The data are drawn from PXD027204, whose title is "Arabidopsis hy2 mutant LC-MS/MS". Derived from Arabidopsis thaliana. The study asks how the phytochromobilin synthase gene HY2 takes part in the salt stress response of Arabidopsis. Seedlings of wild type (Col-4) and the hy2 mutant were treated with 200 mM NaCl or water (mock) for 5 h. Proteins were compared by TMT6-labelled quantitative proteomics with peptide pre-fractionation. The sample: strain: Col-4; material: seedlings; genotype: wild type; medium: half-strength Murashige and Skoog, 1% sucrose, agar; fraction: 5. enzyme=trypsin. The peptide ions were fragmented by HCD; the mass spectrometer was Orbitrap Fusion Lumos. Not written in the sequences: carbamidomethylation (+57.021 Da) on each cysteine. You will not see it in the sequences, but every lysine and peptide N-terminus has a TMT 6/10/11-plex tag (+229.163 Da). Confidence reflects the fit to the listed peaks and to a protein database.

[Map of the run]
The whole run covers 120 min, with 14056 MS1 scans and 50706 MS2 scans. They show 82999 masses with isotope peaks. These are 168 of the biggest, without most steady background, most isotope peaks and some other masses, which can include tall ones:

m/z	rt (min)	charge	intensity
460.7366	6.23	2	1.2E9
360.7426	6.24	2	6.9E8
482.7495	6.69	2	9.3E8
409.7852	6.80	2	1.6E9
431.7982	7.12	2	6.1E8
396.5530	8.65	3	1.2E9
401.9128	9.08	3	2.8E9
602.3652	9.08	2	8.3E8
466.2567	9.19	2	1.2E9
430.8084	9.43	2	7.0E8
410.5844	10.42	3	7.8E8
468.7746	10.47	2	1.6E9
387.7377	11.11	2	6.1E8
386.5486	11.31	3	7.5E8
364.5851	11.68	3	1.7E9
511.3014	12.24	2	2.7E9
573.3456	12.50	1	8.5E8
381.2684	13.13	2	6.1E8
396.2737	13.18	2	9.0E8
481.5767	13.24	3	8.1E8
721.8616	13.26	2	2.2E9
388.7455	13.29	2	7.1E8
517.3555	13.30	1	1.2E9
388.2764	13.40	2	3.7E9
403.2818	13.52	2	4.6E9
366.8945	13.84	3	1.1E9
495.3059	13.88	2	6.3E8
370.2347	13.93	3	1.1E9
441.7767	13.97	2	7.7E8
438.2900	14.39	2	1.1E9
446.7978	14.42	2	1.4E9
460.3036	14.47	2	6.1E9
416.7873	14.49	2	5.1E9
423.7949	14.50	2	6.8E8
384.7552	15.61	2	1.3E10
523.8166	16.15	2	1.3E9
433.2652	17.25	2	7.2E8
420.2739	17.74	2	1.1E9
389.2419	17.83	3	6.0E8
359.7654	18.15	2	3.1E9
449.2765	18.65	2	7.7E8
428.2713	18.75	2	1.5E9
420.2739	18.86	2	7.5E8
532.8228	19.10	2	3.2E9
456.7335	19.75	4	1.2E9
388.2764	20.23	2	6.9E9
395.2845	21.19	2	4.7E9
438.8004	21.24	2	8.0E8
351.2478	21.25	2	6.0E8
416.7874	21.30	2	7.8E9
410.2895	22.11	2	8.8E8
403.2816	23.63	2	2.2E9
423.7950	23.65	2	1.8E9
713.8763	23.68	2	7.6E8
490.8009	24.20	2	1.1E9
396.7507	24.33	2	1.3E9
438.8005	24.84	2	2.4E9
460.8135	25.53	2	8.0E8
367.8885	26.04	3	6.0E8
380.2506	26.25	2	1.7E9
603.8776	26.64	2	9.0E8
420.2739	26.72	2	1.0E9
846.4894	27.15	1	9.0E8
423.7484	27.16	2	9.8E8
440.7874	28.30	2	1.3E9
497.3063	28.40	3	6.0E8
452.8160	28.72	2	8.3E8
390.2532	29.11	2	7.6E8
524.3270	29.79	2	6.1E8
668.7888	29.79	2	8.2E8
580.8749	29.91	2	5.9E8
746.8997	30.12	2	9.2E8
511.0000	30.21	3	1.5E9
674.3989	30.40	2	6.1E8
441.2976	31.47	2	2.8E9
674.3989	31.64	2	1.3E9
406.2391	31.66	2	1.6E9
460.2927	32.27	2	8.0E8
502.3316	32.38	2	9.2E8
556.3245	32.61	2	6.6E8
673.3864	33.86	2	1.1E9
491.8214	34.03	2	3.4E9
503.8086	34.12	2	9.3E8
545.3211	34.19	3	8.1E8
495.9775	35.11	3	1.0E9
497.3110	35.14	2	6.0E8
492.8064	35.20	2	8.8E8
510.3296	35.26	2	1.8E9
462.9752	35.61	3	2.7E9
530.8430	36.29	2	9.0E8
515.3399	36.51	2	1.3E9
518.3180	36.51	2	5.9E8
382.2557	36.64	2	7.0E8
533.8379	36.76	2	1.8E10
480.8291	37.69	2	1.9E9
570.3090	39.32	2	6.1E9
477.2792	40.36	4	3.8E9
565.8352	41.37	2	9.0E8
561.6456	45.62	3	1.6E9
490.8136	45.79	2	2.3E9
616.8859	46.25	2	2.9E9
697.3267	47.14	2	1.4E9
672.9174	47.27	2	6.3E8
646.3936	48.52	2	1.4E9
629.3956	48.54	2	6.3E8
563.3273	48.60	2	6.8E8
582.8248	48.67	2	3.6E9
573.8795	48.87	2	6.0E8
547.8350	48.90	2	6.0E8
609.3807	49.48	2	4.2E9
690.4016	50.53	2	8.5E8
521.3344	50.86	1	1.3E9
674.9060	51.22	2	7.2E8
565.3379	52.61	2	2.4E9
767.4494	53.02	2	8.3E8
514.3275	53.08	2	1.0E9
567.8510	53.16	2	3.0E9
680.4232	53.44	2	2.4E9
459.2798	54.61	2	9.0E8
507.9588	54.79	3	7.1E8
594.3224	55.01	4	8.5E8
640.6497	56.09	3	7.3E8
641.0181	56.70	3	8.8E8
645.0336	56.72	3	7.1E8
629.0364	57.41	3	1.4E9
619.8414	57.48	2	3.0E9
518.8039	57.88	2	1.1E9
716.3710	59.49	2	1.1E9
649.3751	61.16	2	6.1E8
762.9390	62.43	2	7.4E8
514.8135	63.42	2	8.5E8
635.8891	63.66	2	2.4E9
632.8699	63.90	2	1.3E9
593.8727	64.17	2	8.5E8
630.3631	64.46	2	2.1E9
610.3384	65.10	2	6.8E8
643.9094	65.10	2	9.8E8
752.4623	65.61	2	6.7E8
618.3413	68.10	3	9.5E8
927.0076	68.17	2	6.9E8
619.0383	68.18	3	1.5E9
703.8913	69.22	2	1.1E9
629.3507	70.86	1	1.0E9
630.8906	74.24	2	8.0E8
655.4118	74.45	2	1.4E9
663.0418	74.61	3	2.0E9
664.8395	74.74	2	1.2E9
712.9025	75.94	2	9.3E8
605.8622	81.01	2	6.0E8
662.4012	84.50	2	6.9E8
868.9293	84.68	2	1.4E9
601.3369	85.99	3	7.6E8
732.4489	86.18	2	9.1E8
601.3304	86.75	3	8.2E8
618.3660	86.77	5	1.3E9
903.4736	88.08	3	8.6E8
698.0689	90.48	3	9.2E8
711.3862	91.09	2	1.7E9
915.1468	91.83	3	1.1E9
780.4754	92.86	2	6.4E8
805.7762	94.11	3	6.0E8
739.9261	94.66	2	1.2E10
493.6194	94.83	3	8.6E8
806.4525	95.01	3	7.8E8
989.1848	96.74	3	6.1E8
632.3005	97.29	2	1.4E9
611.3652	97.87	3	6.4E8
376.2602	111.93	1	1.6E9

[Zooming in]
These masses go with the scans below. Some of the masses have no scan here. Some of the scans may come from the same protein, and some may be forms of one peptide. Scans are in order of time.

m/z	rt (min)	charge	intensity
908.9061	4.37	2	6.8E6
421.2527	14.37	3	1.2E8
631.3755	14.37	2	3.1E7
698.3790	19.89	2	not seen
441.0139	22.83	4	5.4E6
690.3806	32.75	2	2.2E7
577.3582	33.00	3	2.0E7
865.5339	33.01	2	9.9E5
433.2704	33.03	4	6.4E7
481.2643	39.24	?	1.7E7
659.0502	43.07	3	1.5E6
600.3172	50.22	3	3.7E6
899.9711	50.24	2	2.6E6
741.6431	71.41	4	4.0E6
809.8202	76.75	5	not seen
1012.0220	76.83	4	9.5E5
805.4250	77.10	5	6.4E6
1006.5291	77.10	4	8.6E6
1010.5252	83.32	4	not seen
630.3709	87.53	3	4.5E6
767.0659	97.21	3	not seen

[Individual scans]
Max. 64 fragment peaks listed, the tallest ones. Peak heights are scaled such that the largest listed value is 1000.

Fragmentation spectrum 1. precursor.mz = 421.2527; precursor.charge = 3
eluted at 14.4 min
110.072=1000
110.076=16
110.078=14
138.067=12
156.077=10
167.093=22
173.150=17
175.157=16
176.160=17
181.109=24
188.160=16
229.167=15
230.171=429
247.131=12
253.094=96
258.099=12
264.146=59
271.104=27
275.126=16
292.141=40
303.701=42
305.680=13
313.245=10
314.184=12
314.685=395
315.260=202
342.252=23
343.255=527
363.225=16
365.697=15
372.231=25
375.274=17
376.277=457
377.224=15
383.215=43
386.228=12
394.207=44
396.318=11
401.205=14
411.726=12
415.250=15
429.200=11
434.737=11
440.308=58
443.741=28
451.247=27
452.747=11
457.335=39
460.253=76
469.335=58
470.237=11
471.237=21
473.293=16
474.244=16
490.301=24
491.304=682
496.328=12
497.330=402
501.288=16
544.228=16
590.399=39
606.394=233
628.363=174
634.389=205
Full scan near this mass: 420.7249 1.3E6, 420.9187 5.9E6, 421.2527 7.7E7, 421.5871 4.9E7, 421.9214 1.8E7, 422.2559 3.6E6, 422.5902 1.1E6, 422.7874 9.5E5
Match: LPGHHDK
Probability: 0.99
Source protein: Dehydrin COR47 (COR47, P31168)
Annotated peaks: y1 376.277, y2 491.304, y3 628.363, y3^2 314.685, y4^2 383.215, y5^2 411.726, y6^2 460.253, b1 343.255, b2 440.308, b3 497.330, b4 634.389, b5^2 386.228, b6^2 443.741, y2-H2O 473.293, y3-H2O^2 305.680, y6-H2O^2 451.247, b5-H2O^2 377.224, b6-H2O^2 434.737, a1 315.260, a3 469.335, a4 606.394, parent-H2O^3 415.250, internal HH-CO 247.131, internal HD 253.094, internal HH 275.126, internal PGH 292.141, internal PGHH 429.200, internal PGHHD 544.228, Imm-H 110.072, cleaved tag 230.171

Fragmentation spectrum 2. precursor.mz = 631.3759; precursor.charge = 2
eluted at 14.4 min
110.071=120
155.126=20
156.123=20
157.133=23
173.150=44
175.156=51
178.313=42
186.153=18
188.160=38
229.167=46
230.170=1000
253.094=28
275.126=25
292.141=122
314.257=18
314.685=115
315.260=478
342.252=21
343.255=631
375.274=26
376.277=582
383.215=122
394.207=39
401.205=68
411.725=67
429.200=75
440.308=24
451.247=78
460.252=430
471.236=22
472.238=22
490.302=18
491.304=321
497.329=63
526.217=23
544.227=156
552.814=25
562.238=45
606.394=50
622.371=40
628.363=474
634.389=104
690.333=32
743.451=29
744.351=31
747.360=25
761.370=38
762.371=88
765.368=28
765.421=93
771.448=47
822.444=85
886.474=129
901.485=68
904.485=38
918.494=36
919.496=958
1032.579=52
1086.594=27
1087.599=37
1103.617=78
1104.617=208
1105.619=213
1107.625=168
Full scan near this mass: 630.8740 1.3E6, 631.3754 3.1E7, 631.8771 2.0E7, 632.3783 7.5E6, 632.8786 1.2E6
Same neutral mass as scan 1, at another charge and at about the same time. Shared peaks include scan 1's b3, b4, y1, y2, y3, y4^2, y5^2 and y6^2.
Match: LPGHHDK
Probability: 0.99
Source protein: Dehydrin COR47 (COR47, P31168)
Annotated peaks: y1 376.277, y2 491.304, y3 628.363, y4 765.421, y4^2 383.215, y5 822.444, y5^2 411.725, y6 919.496, y6^2 460.252, b1 343.255, b2 440.308, b3 497.329, b4 634.389, b5 771.448, b6 886.474, y6-H2O 901.485, y6-H2O^2 451.247, a1 315.260, a4 606.394, a5 743.451, parent-H2O^2 622.371, internal HD 253.094, internal HH 275.126, internal PGH 292.141, internal PGHH 429.200, internal PGHHD 544.227, Imm-H 110.071, cleaved tag 230.170

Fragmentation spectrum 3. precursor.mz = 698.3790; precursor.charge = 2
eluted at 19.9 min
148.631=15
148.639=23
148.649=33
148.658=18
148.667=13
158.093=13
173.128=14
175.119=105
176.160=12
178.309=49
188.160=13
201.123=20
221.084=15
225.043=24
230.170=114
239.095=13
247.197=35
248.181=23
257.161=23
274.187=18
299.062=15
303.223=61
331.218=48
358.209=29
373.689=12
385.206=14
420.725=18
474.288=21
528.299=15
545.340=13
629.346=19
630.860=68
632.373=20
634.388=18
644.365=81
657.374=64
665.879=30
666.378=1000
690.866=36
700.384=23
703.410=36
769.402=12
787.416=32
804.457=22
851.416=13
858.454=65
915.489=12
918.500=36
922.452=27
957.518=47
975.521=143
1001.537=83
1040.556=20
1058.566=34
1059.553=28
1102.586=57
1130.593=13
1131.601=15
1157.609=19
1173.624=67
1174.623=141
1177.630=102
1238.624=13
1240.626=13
Match: TM[+15.9949]NTASAVTVR
Probability: 0.99
Source protein: Large ribosomal subunit protein eL43y (RPL37AC, Q8RXU5) (or a close relative)
Annotated peaks: y1 175.119, y2 274.187, y5 545.340, y6 632.373, y7 703.410, y8 804.457, y9 918.500, b1 331.218, b6 851.416, b7 922.452, y1-NH3 158.093, y2-NH3 257.161, y3-NH3 358.209, y10-CH4SO 1001.537, b3-CH4SO 528.299, b4-CH4SO 629.346, b5-CH4SO 700.384, b6-CH4SO 787.416, b7-CH4SO 858.454, b8-CH4SO 957.518, b9-CH4SO 1058.566, a1 303.223, parent-CH4SO^2 666.378, cleaved tag 230.170

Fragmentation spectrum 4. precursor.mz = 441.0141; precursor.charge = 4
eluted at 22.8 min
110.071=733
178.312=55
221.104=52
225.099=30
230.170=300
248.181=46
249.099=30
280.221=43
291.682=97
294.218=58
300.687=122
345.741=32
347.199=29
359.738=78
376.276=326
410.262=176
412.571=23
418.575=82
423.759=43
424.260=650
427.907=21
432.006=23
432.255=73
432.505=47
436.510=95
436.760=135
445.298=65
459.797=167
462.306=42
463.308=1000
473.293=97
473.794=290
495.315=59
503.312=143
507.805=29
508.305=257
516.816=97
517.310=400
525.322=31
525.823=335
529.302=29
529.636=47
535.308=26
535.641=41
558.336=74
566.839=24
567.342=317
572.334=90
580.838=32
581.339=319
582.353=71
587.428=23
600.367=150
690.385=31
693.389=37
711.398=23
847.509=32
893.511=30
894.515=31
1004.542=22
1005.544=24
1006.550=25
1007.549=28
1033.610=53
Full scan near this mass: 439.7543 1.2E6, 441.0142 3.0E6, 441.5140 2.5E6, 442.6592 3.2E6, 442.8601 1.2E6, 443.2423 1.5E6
Match: KMEVSQHSK
Probability: 0.99
Source protein: Large ribosomal subunit protein eL43y (RPL37AC, Q8RXU5)
Annotated peaks: y1 376.276, y2 463.308, y3 600.367, y3^2 300.687, b1 587.428, b1^2 294.218, b2^2 359.738, b3 847.509, b3^2 424.260, b4^2 473.794, b5 1033.610, b5^2 517.310, b6^2 581.339, b8^2 693.389, y2-H2O 445.298, y3-H2O 582.353, y3-H2O^2 291.682, y4-NH3 711.398, b5-H2O^2 508.305, b6-H2O^2 572.334, parent-H2O^4 436.510, parent-NH3^4 436.760, internal HS 225.099, Imm-H 110.071, cleaved tag 230.170

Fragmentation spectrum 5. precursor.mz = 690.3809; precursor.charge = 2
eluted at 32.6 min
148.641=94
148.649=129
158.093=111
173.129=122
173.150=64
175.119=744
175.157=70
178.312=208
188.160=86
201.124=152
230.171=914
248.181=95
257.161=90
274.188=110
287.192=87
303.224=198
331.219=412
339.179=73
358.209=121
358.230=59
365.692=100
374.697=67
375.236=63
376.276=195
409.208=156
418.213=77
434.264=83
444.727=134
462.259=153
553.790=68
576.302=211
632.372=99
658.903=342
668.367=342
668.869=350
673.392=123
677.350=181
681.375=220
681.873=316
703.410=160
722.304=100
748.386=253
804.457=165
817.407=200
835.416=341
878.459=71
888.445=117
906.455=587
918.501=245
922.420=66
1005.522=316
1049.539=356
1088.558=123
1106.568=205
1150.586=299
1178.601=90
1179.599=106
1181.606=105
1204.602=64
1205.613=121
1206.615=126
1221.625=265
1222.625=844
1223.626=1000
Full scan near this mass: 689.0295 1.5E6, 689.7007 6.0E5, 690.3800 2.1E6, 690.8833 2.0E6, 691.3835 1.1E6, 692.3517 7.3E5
Against scan 3, the neutral mass is about 16.00 Da lighter. Shared peaks include that scan's b1, y1, y2, y6, y7, y8 and y9. Shifted by that mass: scan 3's b6 to 835.416, b7 to 906.455.
Match: TMNTASAVTVR
Probability: 0.99
Source protein: Large ribosomal subunit protein eL43y (RPL37AC, Q8RXU5) (or a close relative)
Annotated peaks: y1 175.119, y2 274.188, y3 375.236, y6 632.372, y7 703.410, y8 804.457, y9 918.501, y10 1049.539, b1 331.219, b2 462.259, b3 576.302, b4 677.350, b5 748.386, b6 835.416, b7 906.455, b8 1005.522, b9 1106.568, y1-NH3 158.093, y2-NH3 257.161, y3-NH3 358.209, b6-H2O 817.407, b7-H2O 888.445, b9-H2O 1088.558, a1 303.224, a2 434.264, a7 878.459, parent-H2O^2 681.375, parent-NH3^2 681.873, internal VT-CO 173.129, internal VT 201.124, cleaved tag 230.171

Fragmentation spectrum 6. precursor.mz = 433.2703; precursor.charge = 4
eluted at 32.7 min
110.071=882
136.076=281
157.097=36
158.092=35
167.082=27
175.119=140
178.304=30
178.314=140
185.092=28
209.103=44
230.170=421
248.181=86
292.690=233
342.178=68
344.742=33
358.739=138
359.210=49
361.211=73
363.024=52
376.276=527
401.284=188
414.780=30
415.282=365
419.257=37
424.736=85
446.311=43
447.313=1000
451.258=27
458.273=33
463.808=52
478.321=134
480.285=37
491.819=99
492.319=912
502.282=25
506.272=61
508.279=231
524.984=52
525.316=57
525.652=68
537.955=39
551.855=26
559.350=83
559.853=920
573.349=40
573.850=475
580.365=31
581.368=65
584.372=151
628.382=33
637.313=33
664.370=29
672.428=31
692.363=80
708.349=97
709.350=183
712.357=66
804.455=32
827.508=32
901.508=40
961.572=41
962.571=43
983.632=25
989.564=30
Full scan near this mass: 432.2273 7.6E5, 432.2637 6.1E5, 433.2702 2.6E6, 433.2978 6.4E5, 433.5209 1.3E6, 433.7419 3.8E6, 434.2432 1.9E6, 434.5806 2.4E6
Match: EKLPGYHAK
Probability: 0.99
Source protein: Dehydrin COR47 (COR47, P31168) (or a close relative)
Annotated peaks: y1 376.276, y2 447.313, y3 584.372, y3^2 292.690, y5 804.455, y6 901.508, y6^2 451.258, b1 359.210, b2^2 358.739, b3^2 415.282, b4^2 463.808, b5 983.632, b5^2 492.319, b6^2 573.850, internal HA 209.103, Imm-H 110.071, Imm-Y 136.076, cleaved tag 230.170

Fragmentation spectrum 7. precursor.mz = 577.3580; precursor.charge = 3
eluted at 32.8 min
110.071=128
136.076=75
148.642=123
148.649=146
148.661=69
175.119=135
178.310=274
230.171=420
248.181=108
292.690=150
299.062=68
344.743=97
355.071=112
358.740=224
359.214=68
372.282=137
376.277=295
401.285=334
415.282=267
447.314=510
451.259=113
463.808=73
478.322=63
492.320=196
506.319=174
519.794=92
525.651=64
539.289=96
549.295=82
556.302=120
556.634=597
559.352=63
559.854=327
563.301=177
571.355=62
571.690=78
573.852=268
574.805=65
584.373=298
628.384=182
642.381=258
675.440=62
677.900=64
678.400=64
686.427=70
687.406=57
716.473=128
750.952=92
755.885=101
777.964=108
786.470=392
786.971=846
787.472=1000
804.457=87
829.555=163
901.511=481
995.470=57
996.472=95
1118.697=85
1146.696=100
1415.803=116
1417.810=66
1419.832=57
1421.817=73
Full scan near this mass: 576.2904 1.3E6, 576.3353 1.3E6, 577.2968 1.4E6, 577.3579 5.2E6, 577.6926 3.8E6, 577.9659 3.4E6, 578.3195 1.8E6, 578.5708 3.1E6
Same neutral mass as scan 6, at another charge and at about the same time. Shared peaks include that scan's b6^2, y1, y2, y3, y3^2, y5, y6 and y6^2.
Match: EKLPGYHAK
Probability: 0.99
Source protein: Dehydrin COR47 (COR47, P31168) (or a close relative)
Annotated peaks: y1 376.277, y2 447.314, y3 584.373, y3^2 292.690, y5 804.457, y6 901.511, y6^2 451.259, y8^2 686.427, b1 359.214, b2 716.473, b2^2 358.740, b3 829.555, b3^2 415.282, b4^2 463.808, b5^2 492.320, b6 1146.696, b6^2 573.852, b7^2 642.381, b8^2 677.900, a6 1118.697, parent-H2O^3 571.355, Imm-H 110.071, Imm-Y 136.076, cleaved tag 230.171, parent-H2O^3 iso1 571.690, b8^2 iso1 678.400

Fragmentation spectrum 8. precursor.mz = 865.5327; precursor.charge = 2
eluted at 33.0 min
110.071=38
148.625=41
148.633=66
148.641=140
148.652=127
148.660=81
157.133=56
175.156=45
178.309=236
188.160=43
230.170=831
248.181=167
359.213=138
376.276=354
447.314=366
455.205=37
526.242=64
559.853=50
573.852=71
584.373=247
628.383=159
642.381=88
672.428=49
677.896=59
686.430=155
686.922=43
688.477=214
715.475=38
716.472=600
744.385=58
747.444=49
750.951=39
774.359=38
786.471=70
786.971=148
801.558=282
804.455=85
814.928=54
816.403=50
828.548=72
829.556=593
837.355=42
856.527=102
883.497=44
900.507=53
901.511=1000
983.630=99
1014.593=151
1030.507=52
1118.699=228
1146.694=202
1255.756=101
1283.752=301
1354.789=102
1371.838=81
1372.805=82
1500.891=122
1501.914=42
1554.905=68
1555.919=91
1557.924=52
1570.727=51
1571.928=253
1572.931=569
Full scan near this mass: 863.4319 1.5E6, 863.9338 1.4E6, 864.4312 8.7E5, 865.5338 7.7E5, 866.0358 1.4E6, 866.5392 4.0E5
Same neutral mass as scan 6, in a different charge state and at about the same time. Recurring here: scan 6's b1, b5, b6^2, y1, y2, y3, y5 and y6.
Match: EKLPGYHAK
Probability: 0.99
Source protein: Dehydrin COR47 (COR47, P31168) (or a close relative)
Annotated peaks: y1 376.276, y2 447.314, y3 584.373, y5 804.455, y6 901.511, y7 1014.593, y8^2 686.430, b1 359.213, b2 716.472, b3 829.556, b5 983.630, b6 1146.694, b6^2 573.852, b7 1283.752, b7^2 642.381, b8 1354.789, b8^2 677.896, a2 688.477, a3 801.558, a6 1118.699, a7 1255.756, parent-H2O^2 856.527, internal PGYH 455.205, internal PGYHA 526.242, Imm-H 110.071, cleaved tag 230.170

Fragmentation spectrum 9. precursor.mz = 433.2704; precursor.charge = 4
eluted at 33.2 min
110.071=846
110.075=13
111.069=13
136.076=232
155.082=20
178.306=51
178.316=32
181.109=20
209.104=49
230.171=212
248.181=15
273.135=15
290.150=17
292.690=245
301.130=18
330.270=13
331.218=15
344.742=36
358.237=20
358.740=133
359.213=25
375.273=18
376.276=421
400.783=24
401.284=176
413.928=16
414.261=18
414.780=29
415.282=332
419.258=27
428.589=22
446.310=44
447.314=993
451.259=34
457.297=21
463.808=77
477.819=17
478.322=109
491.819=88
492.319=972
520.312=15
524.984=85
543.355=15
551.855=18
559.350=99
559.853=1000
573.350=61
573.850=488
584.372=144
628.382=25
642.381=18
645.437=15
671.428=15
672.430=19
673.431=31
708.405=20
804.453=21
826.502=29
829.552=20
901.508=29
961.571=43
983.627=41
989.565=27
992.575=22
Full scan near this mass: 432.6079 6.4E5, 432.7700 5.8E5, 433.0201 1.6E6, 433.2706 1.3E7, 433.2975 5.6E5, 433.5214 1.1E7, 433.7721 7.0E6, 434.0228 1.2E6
Same neutral mass as scan 7, in a different charge state and at about the same time. The peaks in common include scan 7's b7^2, y1, y2, y3, y3^2, y5, y6 and y6^2.
Match: EKLPGYHAK
Probability: 0.99
Source protein: Dehydrin COR47 (COR47, P31168) (or a close relative)
Annotated peaks: y1 376.276, y2 447.314, y3 584.372, y3^2 292.690, y5 804.453, y6 901.508, y6^2 451.259, b1 359.213, b2^2 358.740, b3 829.552, b3^2 415.282, b4^2 463.808, b5 983.627, b5^2 492.319, b6^2 573.850, b7^2 642.381, b7^3 428.589, a1 331.218, internal PG 155.082, internal HA-CO 181.109, internal HA 209.104, internal YH-CO 273.135, internal YH 301.130, Imm-H 110.071, Imm-Y 136.076, cleaved tag 230.171

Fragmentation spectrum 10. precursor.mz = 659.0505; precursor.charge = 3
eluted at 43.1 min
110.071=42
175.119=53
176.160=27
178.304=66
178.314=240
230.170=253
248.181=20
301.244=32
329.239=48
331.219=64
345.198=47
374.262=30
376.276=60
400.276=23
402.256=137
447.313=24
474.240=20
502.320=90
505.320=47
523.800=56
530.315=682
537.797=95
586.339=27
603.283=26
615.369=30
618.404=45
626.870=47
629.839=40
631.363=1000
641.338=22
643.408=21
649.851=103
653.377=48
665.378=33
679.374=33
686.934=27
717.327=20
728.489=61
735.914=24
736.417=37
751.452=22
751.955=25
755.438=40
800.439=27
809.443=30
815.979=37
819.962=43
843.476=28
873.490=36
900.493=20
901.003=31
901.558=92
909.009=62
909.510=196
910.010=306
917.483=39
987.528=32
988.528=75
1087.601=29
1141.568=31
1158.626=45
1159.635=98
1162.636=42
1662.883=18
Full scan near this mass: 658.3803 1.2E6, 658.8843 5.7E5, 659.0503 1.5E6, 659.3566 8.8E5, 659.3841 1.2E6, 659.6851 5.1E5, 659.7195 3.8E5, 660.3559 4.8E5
Match: DEENKPSVIEK
Probability: 0.90
Source protein: Dehydrin COR47 (COR47, P31168)
Annotated peaks: y1 376.276, y2 505.320, y3 618.404, y6 901.558, y8^2 686.934, y9^2 751.452, y10^2 815.979, b1 345.198, b2 474.240, b3 603.283, b4 717.327, b5^2 537.797, b7^2 629.839, b8^2 679.374, b9^2 735.914, b10^2 800.439, parent-NH3^3 653.377, cleaved tag 230.170, b9^2 iso1 736.417, y9^2 iso1 751.955

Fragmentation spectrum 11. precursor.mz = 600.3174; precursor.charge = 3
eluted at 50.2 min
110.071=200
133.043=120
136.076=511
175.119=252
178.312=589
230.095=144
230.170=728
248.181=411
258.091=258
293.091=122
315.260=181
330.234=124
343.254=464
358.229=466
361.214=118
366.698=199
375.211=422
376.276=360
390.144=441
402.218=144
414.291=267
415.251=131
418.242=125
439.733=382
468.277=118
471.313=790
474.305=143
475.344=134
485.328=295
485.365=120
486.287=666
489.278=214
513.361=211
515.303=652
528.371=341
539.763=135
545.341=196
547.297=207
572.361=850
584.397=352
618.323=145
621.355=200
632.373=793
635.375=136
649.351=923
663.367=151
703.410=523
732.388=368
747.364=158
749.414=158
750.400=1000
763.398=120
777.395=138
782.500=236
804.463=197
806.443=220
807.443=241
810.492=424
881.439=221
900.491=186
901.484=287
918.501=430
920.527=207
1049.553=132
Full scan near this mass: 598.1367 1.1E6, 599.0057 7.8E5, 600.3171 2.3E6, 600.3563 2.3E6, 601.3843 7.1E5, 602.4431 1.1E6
Relative to scan 5, the neutral mass is about 419.18 Da heavier. Recurring here: scan 5's y1, y6, y7, y8 and y9. Moved by the same mass: that scan's b1 to 750.400 (b6 here), b2 to 881.439 (b7 here).
Match: AGGAYTMNTASAVTVR
Probability: 0.99
Source protein: Large ribosomal subunit protein eL43y (RPL37AC, Q8RXU5) (or a close relative)
Annotated peaks: y1 175.119, y4 474.305, y5 545.341, y6 632.373, y7 703.410, y8 804.463, y9 918.501, b2 358.229, b3 415.251, b4 486.287, b5 649.351, b6 750.400, b7 881.439, y9-H2O 900.491, b4-H2O 468.277, b6-H2O 732.388, a2 330.234, a5 621.355, Imm-Y 136.076, cleaved tag 230.170

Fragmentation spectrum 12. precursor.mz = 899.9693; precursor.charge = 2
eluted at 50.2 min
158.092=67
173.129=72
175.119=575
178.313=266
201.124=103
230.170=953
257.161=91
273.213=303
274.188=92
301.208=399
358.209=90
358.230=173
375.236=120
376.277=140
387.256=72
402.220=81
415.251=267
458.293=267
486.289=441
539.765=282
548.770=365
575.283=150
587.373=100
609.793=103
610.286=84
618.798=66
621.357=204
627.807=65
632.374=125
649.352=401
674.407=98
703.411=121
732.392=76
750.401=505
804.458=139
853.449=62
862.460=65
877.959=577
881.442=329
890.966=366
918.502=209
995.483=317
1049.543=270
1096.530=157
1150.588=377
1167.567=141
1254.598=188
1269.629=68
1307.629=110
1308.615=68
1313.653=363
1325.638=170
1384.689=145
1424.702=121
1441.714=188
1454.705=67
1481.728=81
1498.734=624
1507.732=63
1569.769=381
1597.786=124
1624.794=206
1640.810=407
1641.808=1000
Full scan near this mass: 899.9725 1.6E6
Same neutral mass as scan 11, at another charge and at about the same time. Recurring here: scan 11's b5, b6, b7, y1, y6, y7, y8 and y9.
Match: AGGAYTMNTASAVTVR
Probability: 0.99
Source protein: Large ribosomal subunit protein eL43y (RPL37AC, Q8RXU5) (or a close relative)
Annotated peaks: y1 175.119, y2 274.188, y3 375.236, y6 632.374, y7 703.411, y8 804.458, y9 918.502, y10 1049.543, y11 1150.588, y12 1313.653, y13 1384.689, y14 1441.714, y15 1498.734, b1 301.208, b2 358.230, b3 415.251, b4 486.289, b5 649.352, b6 750.401, b7 881.442, b8 995.483, b9 1096.530, b10 1167.567, b11 1254.598, b12 1325.638, b13 1424.702, y1-NH3 158.092, y2-NH3 257.161, y3-NH3 358.209, b6-H2O 732.392, b12-H2O 1307.629, b12-NH3 1308.615, b14-H2O 1507.732, a1 273.213, a3 387.256, a4 458.293, a5 621.357, a7 853.449, parent-H2O^2 890.966, internal VT-CO 173.129, internal VT 201.124, cleaved tag 230.170

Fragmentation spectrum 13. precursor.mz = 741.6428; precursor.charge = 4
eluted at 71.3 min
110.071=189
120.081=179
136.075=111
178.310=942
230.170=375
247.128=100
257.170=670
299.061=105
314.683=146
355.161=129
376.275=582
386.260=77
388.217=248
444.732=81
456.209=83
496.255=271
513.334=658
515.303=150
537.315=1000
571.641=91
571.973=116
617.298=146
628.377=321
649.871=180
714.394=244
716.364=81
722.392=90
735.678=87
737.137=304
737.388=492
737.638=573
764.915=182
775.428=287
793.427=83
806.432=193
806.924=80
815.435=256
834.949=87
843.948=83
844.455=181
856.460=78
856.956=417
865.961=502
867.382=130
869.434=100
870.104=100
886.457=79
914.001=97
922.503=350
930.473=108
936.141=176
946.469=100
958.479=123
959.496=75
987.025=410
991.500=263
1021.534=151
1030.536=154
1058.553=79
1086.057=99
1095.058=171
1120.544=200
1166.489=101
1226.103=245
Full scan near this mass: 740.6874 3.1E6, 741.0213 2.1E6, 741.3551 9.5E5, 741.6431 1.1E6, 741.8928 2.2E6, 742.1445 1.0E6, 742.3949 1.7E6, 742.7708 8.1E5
Match: EEEVKPQETTTLESEFDHK
Probability: 0.99
Source protein: Dehydrin COR47 (COR47, P31168)
Annotated peaks: y1 376.275, y2 513.334, y2^2 257.170, y3^2 314.683, y4 775.428, y4^2 388.217, y6 991.500, y6^2 496.255, y7 1120.544, b3 617.298, b4 716.364, b5^2 537.315, b7^2 649.871, b8^2 714.394, b9^2 764.915, b10^2 815.435, b11^2 865.961, b12^2 922.503, b13^2 987.025, b14^2 1030.536, b15^2 1095.058, b17^2 1226.103, y5-H2O 886.457, b10-H2O^2 806.432, b10-NH3^2 806.924, b11-H2O^2 856.956, b14-H2O^2 1021.534, b15-H2O^2 1086.057, parent-H2O^4 737.137, parent-NH3^4 737.388, internal PQE 355.161, internal PQET 456.209, Imm-H 110.071, Imm-F 120.081, cleaved tag 230.170, parent-NH3^4 iso1 737.638

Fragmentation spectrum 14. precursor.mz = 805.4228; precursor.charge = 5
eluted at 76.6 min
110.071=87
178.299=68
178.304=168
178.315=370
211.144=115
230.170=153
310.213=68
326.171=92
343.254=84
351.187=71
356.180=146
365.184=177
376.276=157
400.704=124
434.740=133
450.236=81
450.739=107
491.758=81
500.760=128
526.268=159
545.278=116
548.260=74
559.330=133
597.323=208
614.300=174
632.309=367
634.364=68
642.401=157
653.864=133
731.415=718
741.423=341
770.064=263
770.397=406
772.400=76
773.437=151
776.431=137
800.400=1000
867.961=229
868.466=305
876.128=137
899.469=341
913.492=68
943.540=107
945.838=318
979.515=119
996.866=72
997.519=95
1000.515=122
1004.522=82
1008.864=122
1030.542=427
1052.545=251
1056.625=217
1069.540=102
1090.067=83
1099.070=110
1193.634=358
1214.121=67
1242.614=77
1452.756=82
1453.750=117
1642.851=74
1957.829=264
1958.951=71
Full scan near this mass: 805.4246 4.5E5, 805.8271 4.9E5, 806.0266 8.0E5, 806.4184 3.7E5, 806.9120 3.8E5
Match: AEDSPAVTSTPLVVTEHPVEPTTELPVEHPEEK
Probability: 0.99
Source protein: Dehydrin COR47 (COR47, P31168)
Annotated peaks: y1 376.276, y3 634.364, y4 731.415, y5 868.466, y5^2 434.740, y6 997.519, y8 1193.634, y8^2 597.323, y9^2 653.864, y13^2 867.961, y16^2 1030.542, y17^2 1099.070, y19^2 1214.121, y22^3 913.492, y23^3 945.838, y24^3 979.515, b3 545.278, b4 632.309, b6 800.400, b7 899.469, b8 1000.515, y17-H2O^2 1090.067, b4-H2O 614.300, b9-H2O 1069.540, a6 772.400, internal PL 211.144, internal PLV 310.213, internal PVE 326.171, Imm-H 110.071, cleaved tag 230.170

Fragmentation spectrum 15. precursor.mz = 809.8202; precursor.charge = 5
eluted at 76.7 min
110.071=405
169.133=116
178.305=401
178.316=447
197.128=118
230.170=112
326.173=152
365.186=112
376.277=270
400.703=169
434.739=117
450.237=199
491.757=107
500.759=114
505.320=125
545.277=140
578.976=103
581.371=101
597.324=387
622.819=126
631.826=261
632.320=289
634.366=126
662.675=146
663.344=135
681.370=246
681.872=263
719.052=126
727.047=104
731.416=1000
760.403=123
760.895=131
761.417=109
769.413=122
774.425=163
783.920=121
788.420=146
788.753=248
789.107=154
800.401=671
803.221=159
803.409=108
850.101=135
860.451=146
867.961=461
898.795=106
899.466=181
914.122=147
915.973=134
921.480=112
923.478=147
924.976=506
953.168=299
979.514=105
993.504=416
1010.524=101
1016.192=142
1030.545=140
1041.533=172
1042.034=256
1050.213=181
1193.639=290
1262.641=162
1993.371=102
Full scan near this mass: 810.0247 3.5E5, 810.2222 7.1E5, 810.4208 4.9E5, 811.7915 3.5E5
Match: AEDSPAVTSTPLVVTEHPVEPTTELPVEHPEEK plus a sodium ion in place of a proton (+21.982 Da), site not determined
Probability: 0.40
Source protein: Dehydrin COR47 (COR47, P31168), if the peptide is right
Annotated peaks: y1 376.277, y2 505.320, y3 634.366, y4 731.416, y5^2 434.739, y8 1193.639, y8^2 597.324, y13^2 867.961, y13^3 578.976, y16^2 1030.545, y20^3 850.101, y23^3 953.168, b3 545.277, b6 800.401, b7 899.466, b17^2 993.504, b18^2 1042.034, y6-H2O 979.514, y11-NH3^2 760.403, y14-H2O^2 923.478, internal PV-CO 169.133, internal PV 197.128, internal PVE 326.173, Imm-H 110.071, cleaved tag 230.170

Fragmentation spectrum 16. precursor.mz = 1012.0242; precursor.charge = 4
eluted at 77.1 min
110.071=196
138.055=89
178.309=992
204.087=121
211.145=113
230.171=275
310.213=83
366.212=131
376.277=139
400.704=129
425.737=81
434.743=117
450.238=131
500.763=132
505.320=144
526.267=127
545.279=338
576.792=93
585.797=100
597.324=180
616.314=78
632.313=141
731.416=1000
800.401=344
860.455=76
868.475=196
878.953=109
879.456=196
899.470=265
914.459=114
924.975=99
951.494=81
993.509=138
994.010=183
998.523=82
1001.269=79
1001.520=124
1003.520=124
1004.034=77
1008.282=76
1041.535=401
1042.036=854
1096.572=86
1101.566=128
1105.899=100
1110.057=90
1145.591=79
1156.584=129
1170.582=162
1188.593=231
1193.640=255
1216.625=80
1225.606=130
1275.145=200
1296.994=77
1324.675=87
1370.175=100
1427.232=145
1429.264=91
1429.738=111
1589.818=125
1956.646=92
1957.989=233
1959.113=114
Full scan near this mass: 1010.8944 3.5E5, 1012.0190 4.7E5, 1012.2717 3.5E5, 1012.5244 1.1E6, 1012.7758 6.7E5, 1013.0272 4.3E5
Match: AEDSPAVTSTPLVVTEHPVEPTTELPVEHPEEK with a sodium ion in place of a proton (+21.982 Da); the site is not settled
Probability: 0.40
Source protein: Dehydrin COR47 (COR47, P31168), if the peptide is right
Annotated peaks: y1 376.277, y2 505.320, y4 731.416, y4^2 366.212, y5 868.475, y5^2 434.743, y8 1193.640, y8^2 597.324, y13^2 878.953, y16^2 1041.535, y17^2 1110.057, b3 545.279, b4 632.313, b6 800.401, b7 899.470, b10 1188.593, b24^2 1370.175, y5-H2O^2 425.737, b10-H2O 1170.582, internal PL 211.145, internal PLV 310.213, Imm-H 110.071, cleaved tag 230.171, y13^2 iso1 879.456, y16^2 iso1 1042.036

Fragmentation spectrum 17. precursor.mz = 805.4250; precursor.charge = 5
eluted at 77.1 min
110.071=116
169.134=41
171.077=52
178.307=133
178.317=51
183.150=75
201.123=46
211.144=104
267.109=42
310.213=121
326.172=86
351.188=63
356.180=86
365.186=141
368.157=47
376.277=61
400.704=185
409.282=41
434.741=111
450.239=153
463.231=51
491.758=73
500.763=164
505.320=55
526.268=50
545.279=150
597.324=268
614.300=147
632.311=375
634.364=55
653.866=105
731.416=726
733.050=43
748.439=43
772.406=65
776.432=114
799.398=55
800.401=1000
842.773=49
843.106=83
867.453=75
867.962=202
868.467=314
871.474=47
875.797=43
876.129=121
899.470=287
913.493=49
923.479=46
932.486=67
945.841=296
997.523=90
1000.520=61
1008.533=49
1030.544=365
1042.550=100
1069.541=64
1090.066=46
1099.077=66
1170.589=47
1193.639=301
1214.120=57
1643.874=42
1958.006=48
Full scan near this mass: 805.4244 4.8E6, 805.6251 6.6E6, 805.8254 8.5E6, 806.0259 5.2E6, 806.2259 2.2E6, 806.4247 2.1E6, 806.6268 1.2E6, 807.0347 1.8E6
Same precursor as scan 14. The peaks in common include that scan's y8^2, y9^2, y13^2, y16^2, y17^2, y19^2, y22^3 and y23^3.
Match: AEDSPAVTSTPLVVTEHPVEPTTELPVEHPEEK
Probability: 0.99
Source protein: Dehydrin COR47 (COR47, P31168)
Annotated peaks: y1 376.277, y2 505.320, y3 634.364, y4 731.416, y5 868.467, y5^2 434.741, y6 997.523, y8 1193.639, y8^2 597.324, y9^2 653.866, y13^2 867.962, y14^2 932.486, y16^2 1030.544, y17^2 1099.077, y17^3 733.050, y19^2 1214.120, y20^3 842.773, y21^3 875.797, y22^3 913.493, y23^3 945.841, y25^3 1008.533, b3 545.279, b4 632.311, b6 800.401, b7 899.470, b8 1000.520, y14-H2O^2 923.479, y17-H2O^2 1090.066, b4-H2O 614.300, b9-H2O 1069.541, b10-H2O 1170.589, a6 772.406, a7 871.474, internal PL-CO 183.150, internal VT 201.123, internal PL 211.144, internal EH 267.109, internal PLV 310.213, internal PVE 326.172, internal TEH 368.157, internal PLVV 409.282, internal EHPV 463.231, Imm-H 110.071, y20^3 iso1 843.106, y21^3 iso1 876.129

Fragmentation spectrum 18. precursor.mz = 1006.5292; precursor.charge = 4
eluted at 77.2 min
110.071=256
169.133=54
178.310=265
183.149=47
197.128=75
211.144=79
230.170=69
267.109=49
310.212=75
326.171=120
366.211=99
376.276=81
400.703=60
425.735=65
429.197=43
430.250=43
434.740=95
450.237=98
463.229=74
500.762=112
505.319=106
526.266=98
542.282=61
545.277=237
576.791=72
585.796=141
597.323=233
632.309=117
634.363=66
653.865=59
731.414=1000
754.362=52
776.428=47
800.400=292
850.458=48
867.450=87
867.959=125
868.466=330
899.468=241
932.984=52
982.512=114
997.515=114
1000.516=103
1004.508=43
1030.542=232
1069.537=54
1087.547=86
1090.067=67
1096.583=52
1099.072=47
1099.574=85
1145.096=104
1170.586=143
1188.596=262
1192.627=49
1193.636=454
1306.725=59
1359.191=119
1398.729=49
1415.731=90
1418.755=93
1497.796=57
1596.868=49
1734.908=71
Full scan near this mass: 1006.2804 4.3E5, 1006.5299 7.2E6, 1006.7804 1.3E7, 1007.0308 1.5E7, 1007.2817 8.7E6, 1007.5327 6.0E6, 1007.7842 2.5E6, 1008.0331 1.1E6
Same neutral mass as scan 17, in a different charge state and at about the same time. The peaks in common include that scan's y5^2, y6, y8, y8^2, y9^2, y13^2, y16^2 and y17^2.
Match: AEDSPAVTSTPLVVTEHPVEPTTELPVEHPEEK
Probability: 0.99
Source protein: Dehydrin COR47 (COR47, P31168)
Annotated peaks: y1 376.276, y2 505.319, y3 634.363, y4 731.414, y4^2 366.211, y5 868.466, y5^2 434.740, y6 997.515, y7 1096.583, y8 1193.636, y8^2 597.323, y9 1306.725, y9^2 653.865, y13 1734.908, y13^2 867.959, y16^2 1030.542, y17^2 1099.072, b2 430.250, b3 545.277, b4 632.309, b6 800.400, b7 899.468, b8 1000.516, b9 1087.547, b10 1188.596, b12 1398.729, b13 1497.796, b14 1596.868, b17^2 982.512, b20^2 1145.096, b24^2 1359.191, b25^2 1415.731, y5-H2O 850.458, y5-H2O^2 425.735, y17-H2O^2 1090.067, b9-H2O 1069.537, b10-H2O 1170.586, internal PV-CO 169.133, internal PL-CO 183.149, internal PV 197.128, internal PL 211.144, internal EH 267.109, internal PLV 310.212, internal PVE 326.171, internal EPTT 429.197, internal EHPV 463.229, internal PTTEL 542.282, Imm-H 110.071, cleaved tag 230.170, y17^2 iso1 1099.574

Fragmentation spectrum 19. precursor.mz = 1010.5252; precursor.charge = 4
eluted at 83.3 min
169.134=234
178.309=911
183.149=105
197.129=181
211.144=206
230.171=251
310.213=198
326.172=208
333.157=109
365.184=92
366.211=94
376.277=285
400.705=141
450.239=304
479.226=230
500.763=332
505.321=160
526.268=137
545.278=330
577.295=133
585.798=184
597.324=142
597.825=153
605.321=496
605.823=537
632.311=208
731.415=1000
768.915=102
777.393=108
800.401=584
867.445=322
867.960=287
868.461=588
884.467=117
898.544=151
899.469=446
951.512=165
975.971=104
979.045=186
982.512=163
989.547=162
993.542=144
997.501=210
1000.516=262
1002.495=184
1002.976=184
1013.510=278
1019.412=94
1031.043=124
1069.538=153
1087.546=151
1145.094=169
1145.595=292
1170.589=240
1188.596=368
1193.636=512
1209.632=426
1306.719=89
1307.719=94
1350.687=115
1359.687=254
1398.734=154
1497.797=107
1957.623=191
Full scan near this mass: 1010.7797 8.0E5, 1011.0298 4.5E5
Match: no confident match

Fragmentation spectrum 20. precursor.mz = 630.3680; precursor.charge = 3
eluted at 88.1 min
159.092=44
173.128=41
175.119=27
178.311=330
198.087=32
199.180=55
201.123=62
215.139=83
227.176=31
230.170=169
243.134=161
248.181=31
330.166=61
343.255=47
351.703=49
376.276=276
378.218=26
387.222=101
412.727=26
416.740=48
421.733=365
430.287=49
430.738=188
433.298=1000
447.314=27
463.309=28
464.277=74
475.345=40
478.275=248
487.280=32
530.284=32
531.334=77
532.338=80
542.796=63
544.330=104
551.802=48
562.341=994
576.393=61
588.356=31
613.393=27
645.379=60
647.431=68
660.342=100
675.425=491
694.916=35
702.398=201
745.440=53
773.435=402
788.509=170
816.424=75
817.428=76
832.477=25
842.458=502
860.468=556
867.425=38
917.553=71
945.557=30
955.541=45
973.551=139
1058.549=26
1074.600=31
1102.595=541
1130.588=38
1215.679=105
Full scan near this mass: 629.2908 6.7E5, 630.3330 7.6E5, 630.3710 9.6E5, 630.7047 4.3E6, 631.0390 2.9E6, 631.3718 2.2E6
Match: no confident match

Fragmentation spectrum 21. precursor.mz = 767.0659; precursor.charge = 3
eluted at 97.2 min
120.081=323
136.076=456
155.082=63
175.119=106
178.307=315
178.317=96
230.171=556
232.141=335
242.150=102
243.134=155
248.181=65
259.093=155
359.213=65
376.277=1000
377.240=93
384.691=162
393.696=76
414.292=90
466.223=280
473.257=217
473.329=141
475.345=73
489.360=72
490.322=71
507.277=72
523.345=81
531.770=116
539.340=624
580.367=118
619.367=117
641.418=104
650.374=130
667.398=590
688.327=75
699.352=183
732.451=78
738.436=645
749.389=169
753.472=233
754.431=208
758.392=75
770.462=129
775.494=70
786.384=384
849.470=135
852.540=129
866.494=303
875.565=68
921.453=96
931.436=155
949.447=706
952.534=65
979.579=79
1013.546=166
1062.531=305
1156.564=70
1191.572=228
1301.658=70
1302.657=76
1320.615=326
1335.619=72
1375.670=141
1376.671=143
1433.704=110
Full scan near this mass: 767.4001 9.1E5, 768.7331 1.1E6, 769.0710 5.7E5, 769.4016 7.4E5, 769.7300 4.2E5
Match: ENPESYLEELQAQYK
Probability: 0.99
Source protein: Actin-related protein 5 (ARP5, Q940Z2)
Annotated peaks: y1 376.277, y2 539.340, y3 667.398, y4 738.436, y5 866.494, y6 979.579, b1 359.213, b2 473.257, b4 699.352, b5 786.384, b6 949.447, b7 1062.531, b8 1191.572, b9 1320.615, b10 1433.704, y3-NH3 650.374, y5-NH3 849.470, b6-H2O 931.436, a5 758.392, a6 921.453, internal LQ 242.150, internal LE 243.134, internal EE 259.093, Imm-Y 136.076, cleaved tag 230.171
Probably co-isolated: LNLAENEFSGEISSGFK, charge 3, m/z 767.41; its peaks: y2 523.345, y3 580.367, b4 641.418, y5 754.431, b5 770.462, b7 1013.546

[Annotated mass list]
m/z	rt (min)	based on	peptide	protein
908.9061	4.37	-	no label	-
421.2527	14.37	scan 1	LPGHHDK	COR47
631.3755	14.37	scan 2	LPGHHDK	COR47
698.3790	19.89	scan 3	TM[+15.9949]NTASAVTVR	RPL37AC (or a close relative)
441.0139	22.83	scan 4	KMEVSQHSK	RPL37AC
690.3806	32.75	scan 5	TMNTASAVTVR	RPL37AC (or a close relative)
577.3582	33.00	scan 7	EKLPGYHAK	COR47 (or a close relative)
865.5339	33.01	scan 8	EKLPGYHAK	COR47 (or a close relative)
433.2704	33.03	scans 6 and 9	EKLPGYHAK	COR47 (or a close relative)
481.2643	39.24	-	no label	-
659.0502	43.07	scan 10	DEENKPSVIEK	COR47
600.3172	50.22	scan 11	AGGAYTMNTASAVTVR	RPL37AC (or a close relative)
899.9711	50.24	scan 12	AGGAYTMNTASAVTVR	RPL37AC (or a close relative)
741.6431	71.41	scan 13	EEEVKPQETTTLESEFDHK	COR47
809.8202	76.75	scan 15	AEDSPAVTSTPLVVTEHPVEPTTELPVEHPEEK and a sodium ion in place of a proton (+21.982 Da), position not fixed by the fragments (only a guess)	COR47, if the peptide is right
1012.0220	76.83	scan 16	AEDSPAVTSTPLVVTEHPVEPTTELPVEHPEEK with a sodium ion in place of a proton (+21.982 Da) (unlocalised) (only a guess)	COR47, if the peptide is right
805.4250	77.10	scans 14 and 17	AEDSPAVTSTPLVVTEHPVEPTTELPVEHPEEK	COR47
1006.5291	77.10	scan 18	AEDSPAVTSTPLVVTEHPVEPTTELPVEHPEEK	COR47
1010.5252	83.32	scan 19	no label	-
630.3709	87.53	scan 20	no label	-
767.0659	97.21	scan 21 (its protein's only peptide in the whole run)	ENPESYLEELQAQYK	ARP5 (rests on one peptide)

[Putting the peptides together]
- Scans 1, 2, 6, 7, 8, 9, 10, 13, 14, 17 and 18: 5 peptides of Dehydrin COR47 (COR47, P31168). These scans cover residues 42-60, 93-103, 147-153, 202-234 and 243-251 of its 265 residues. 1 of the peptides could also come from a close relative. Scans 15 and 16 may belong here too.
- Scans 3, 4, 5, 11 and 12: 3 peptides of Large ribosomal subunit protein eL43y (RPL37AC, Q8RXU5). These scans cover residues 28-36 and 65-80 of its 92 residues. 2 of the peptides could also come from a close relative.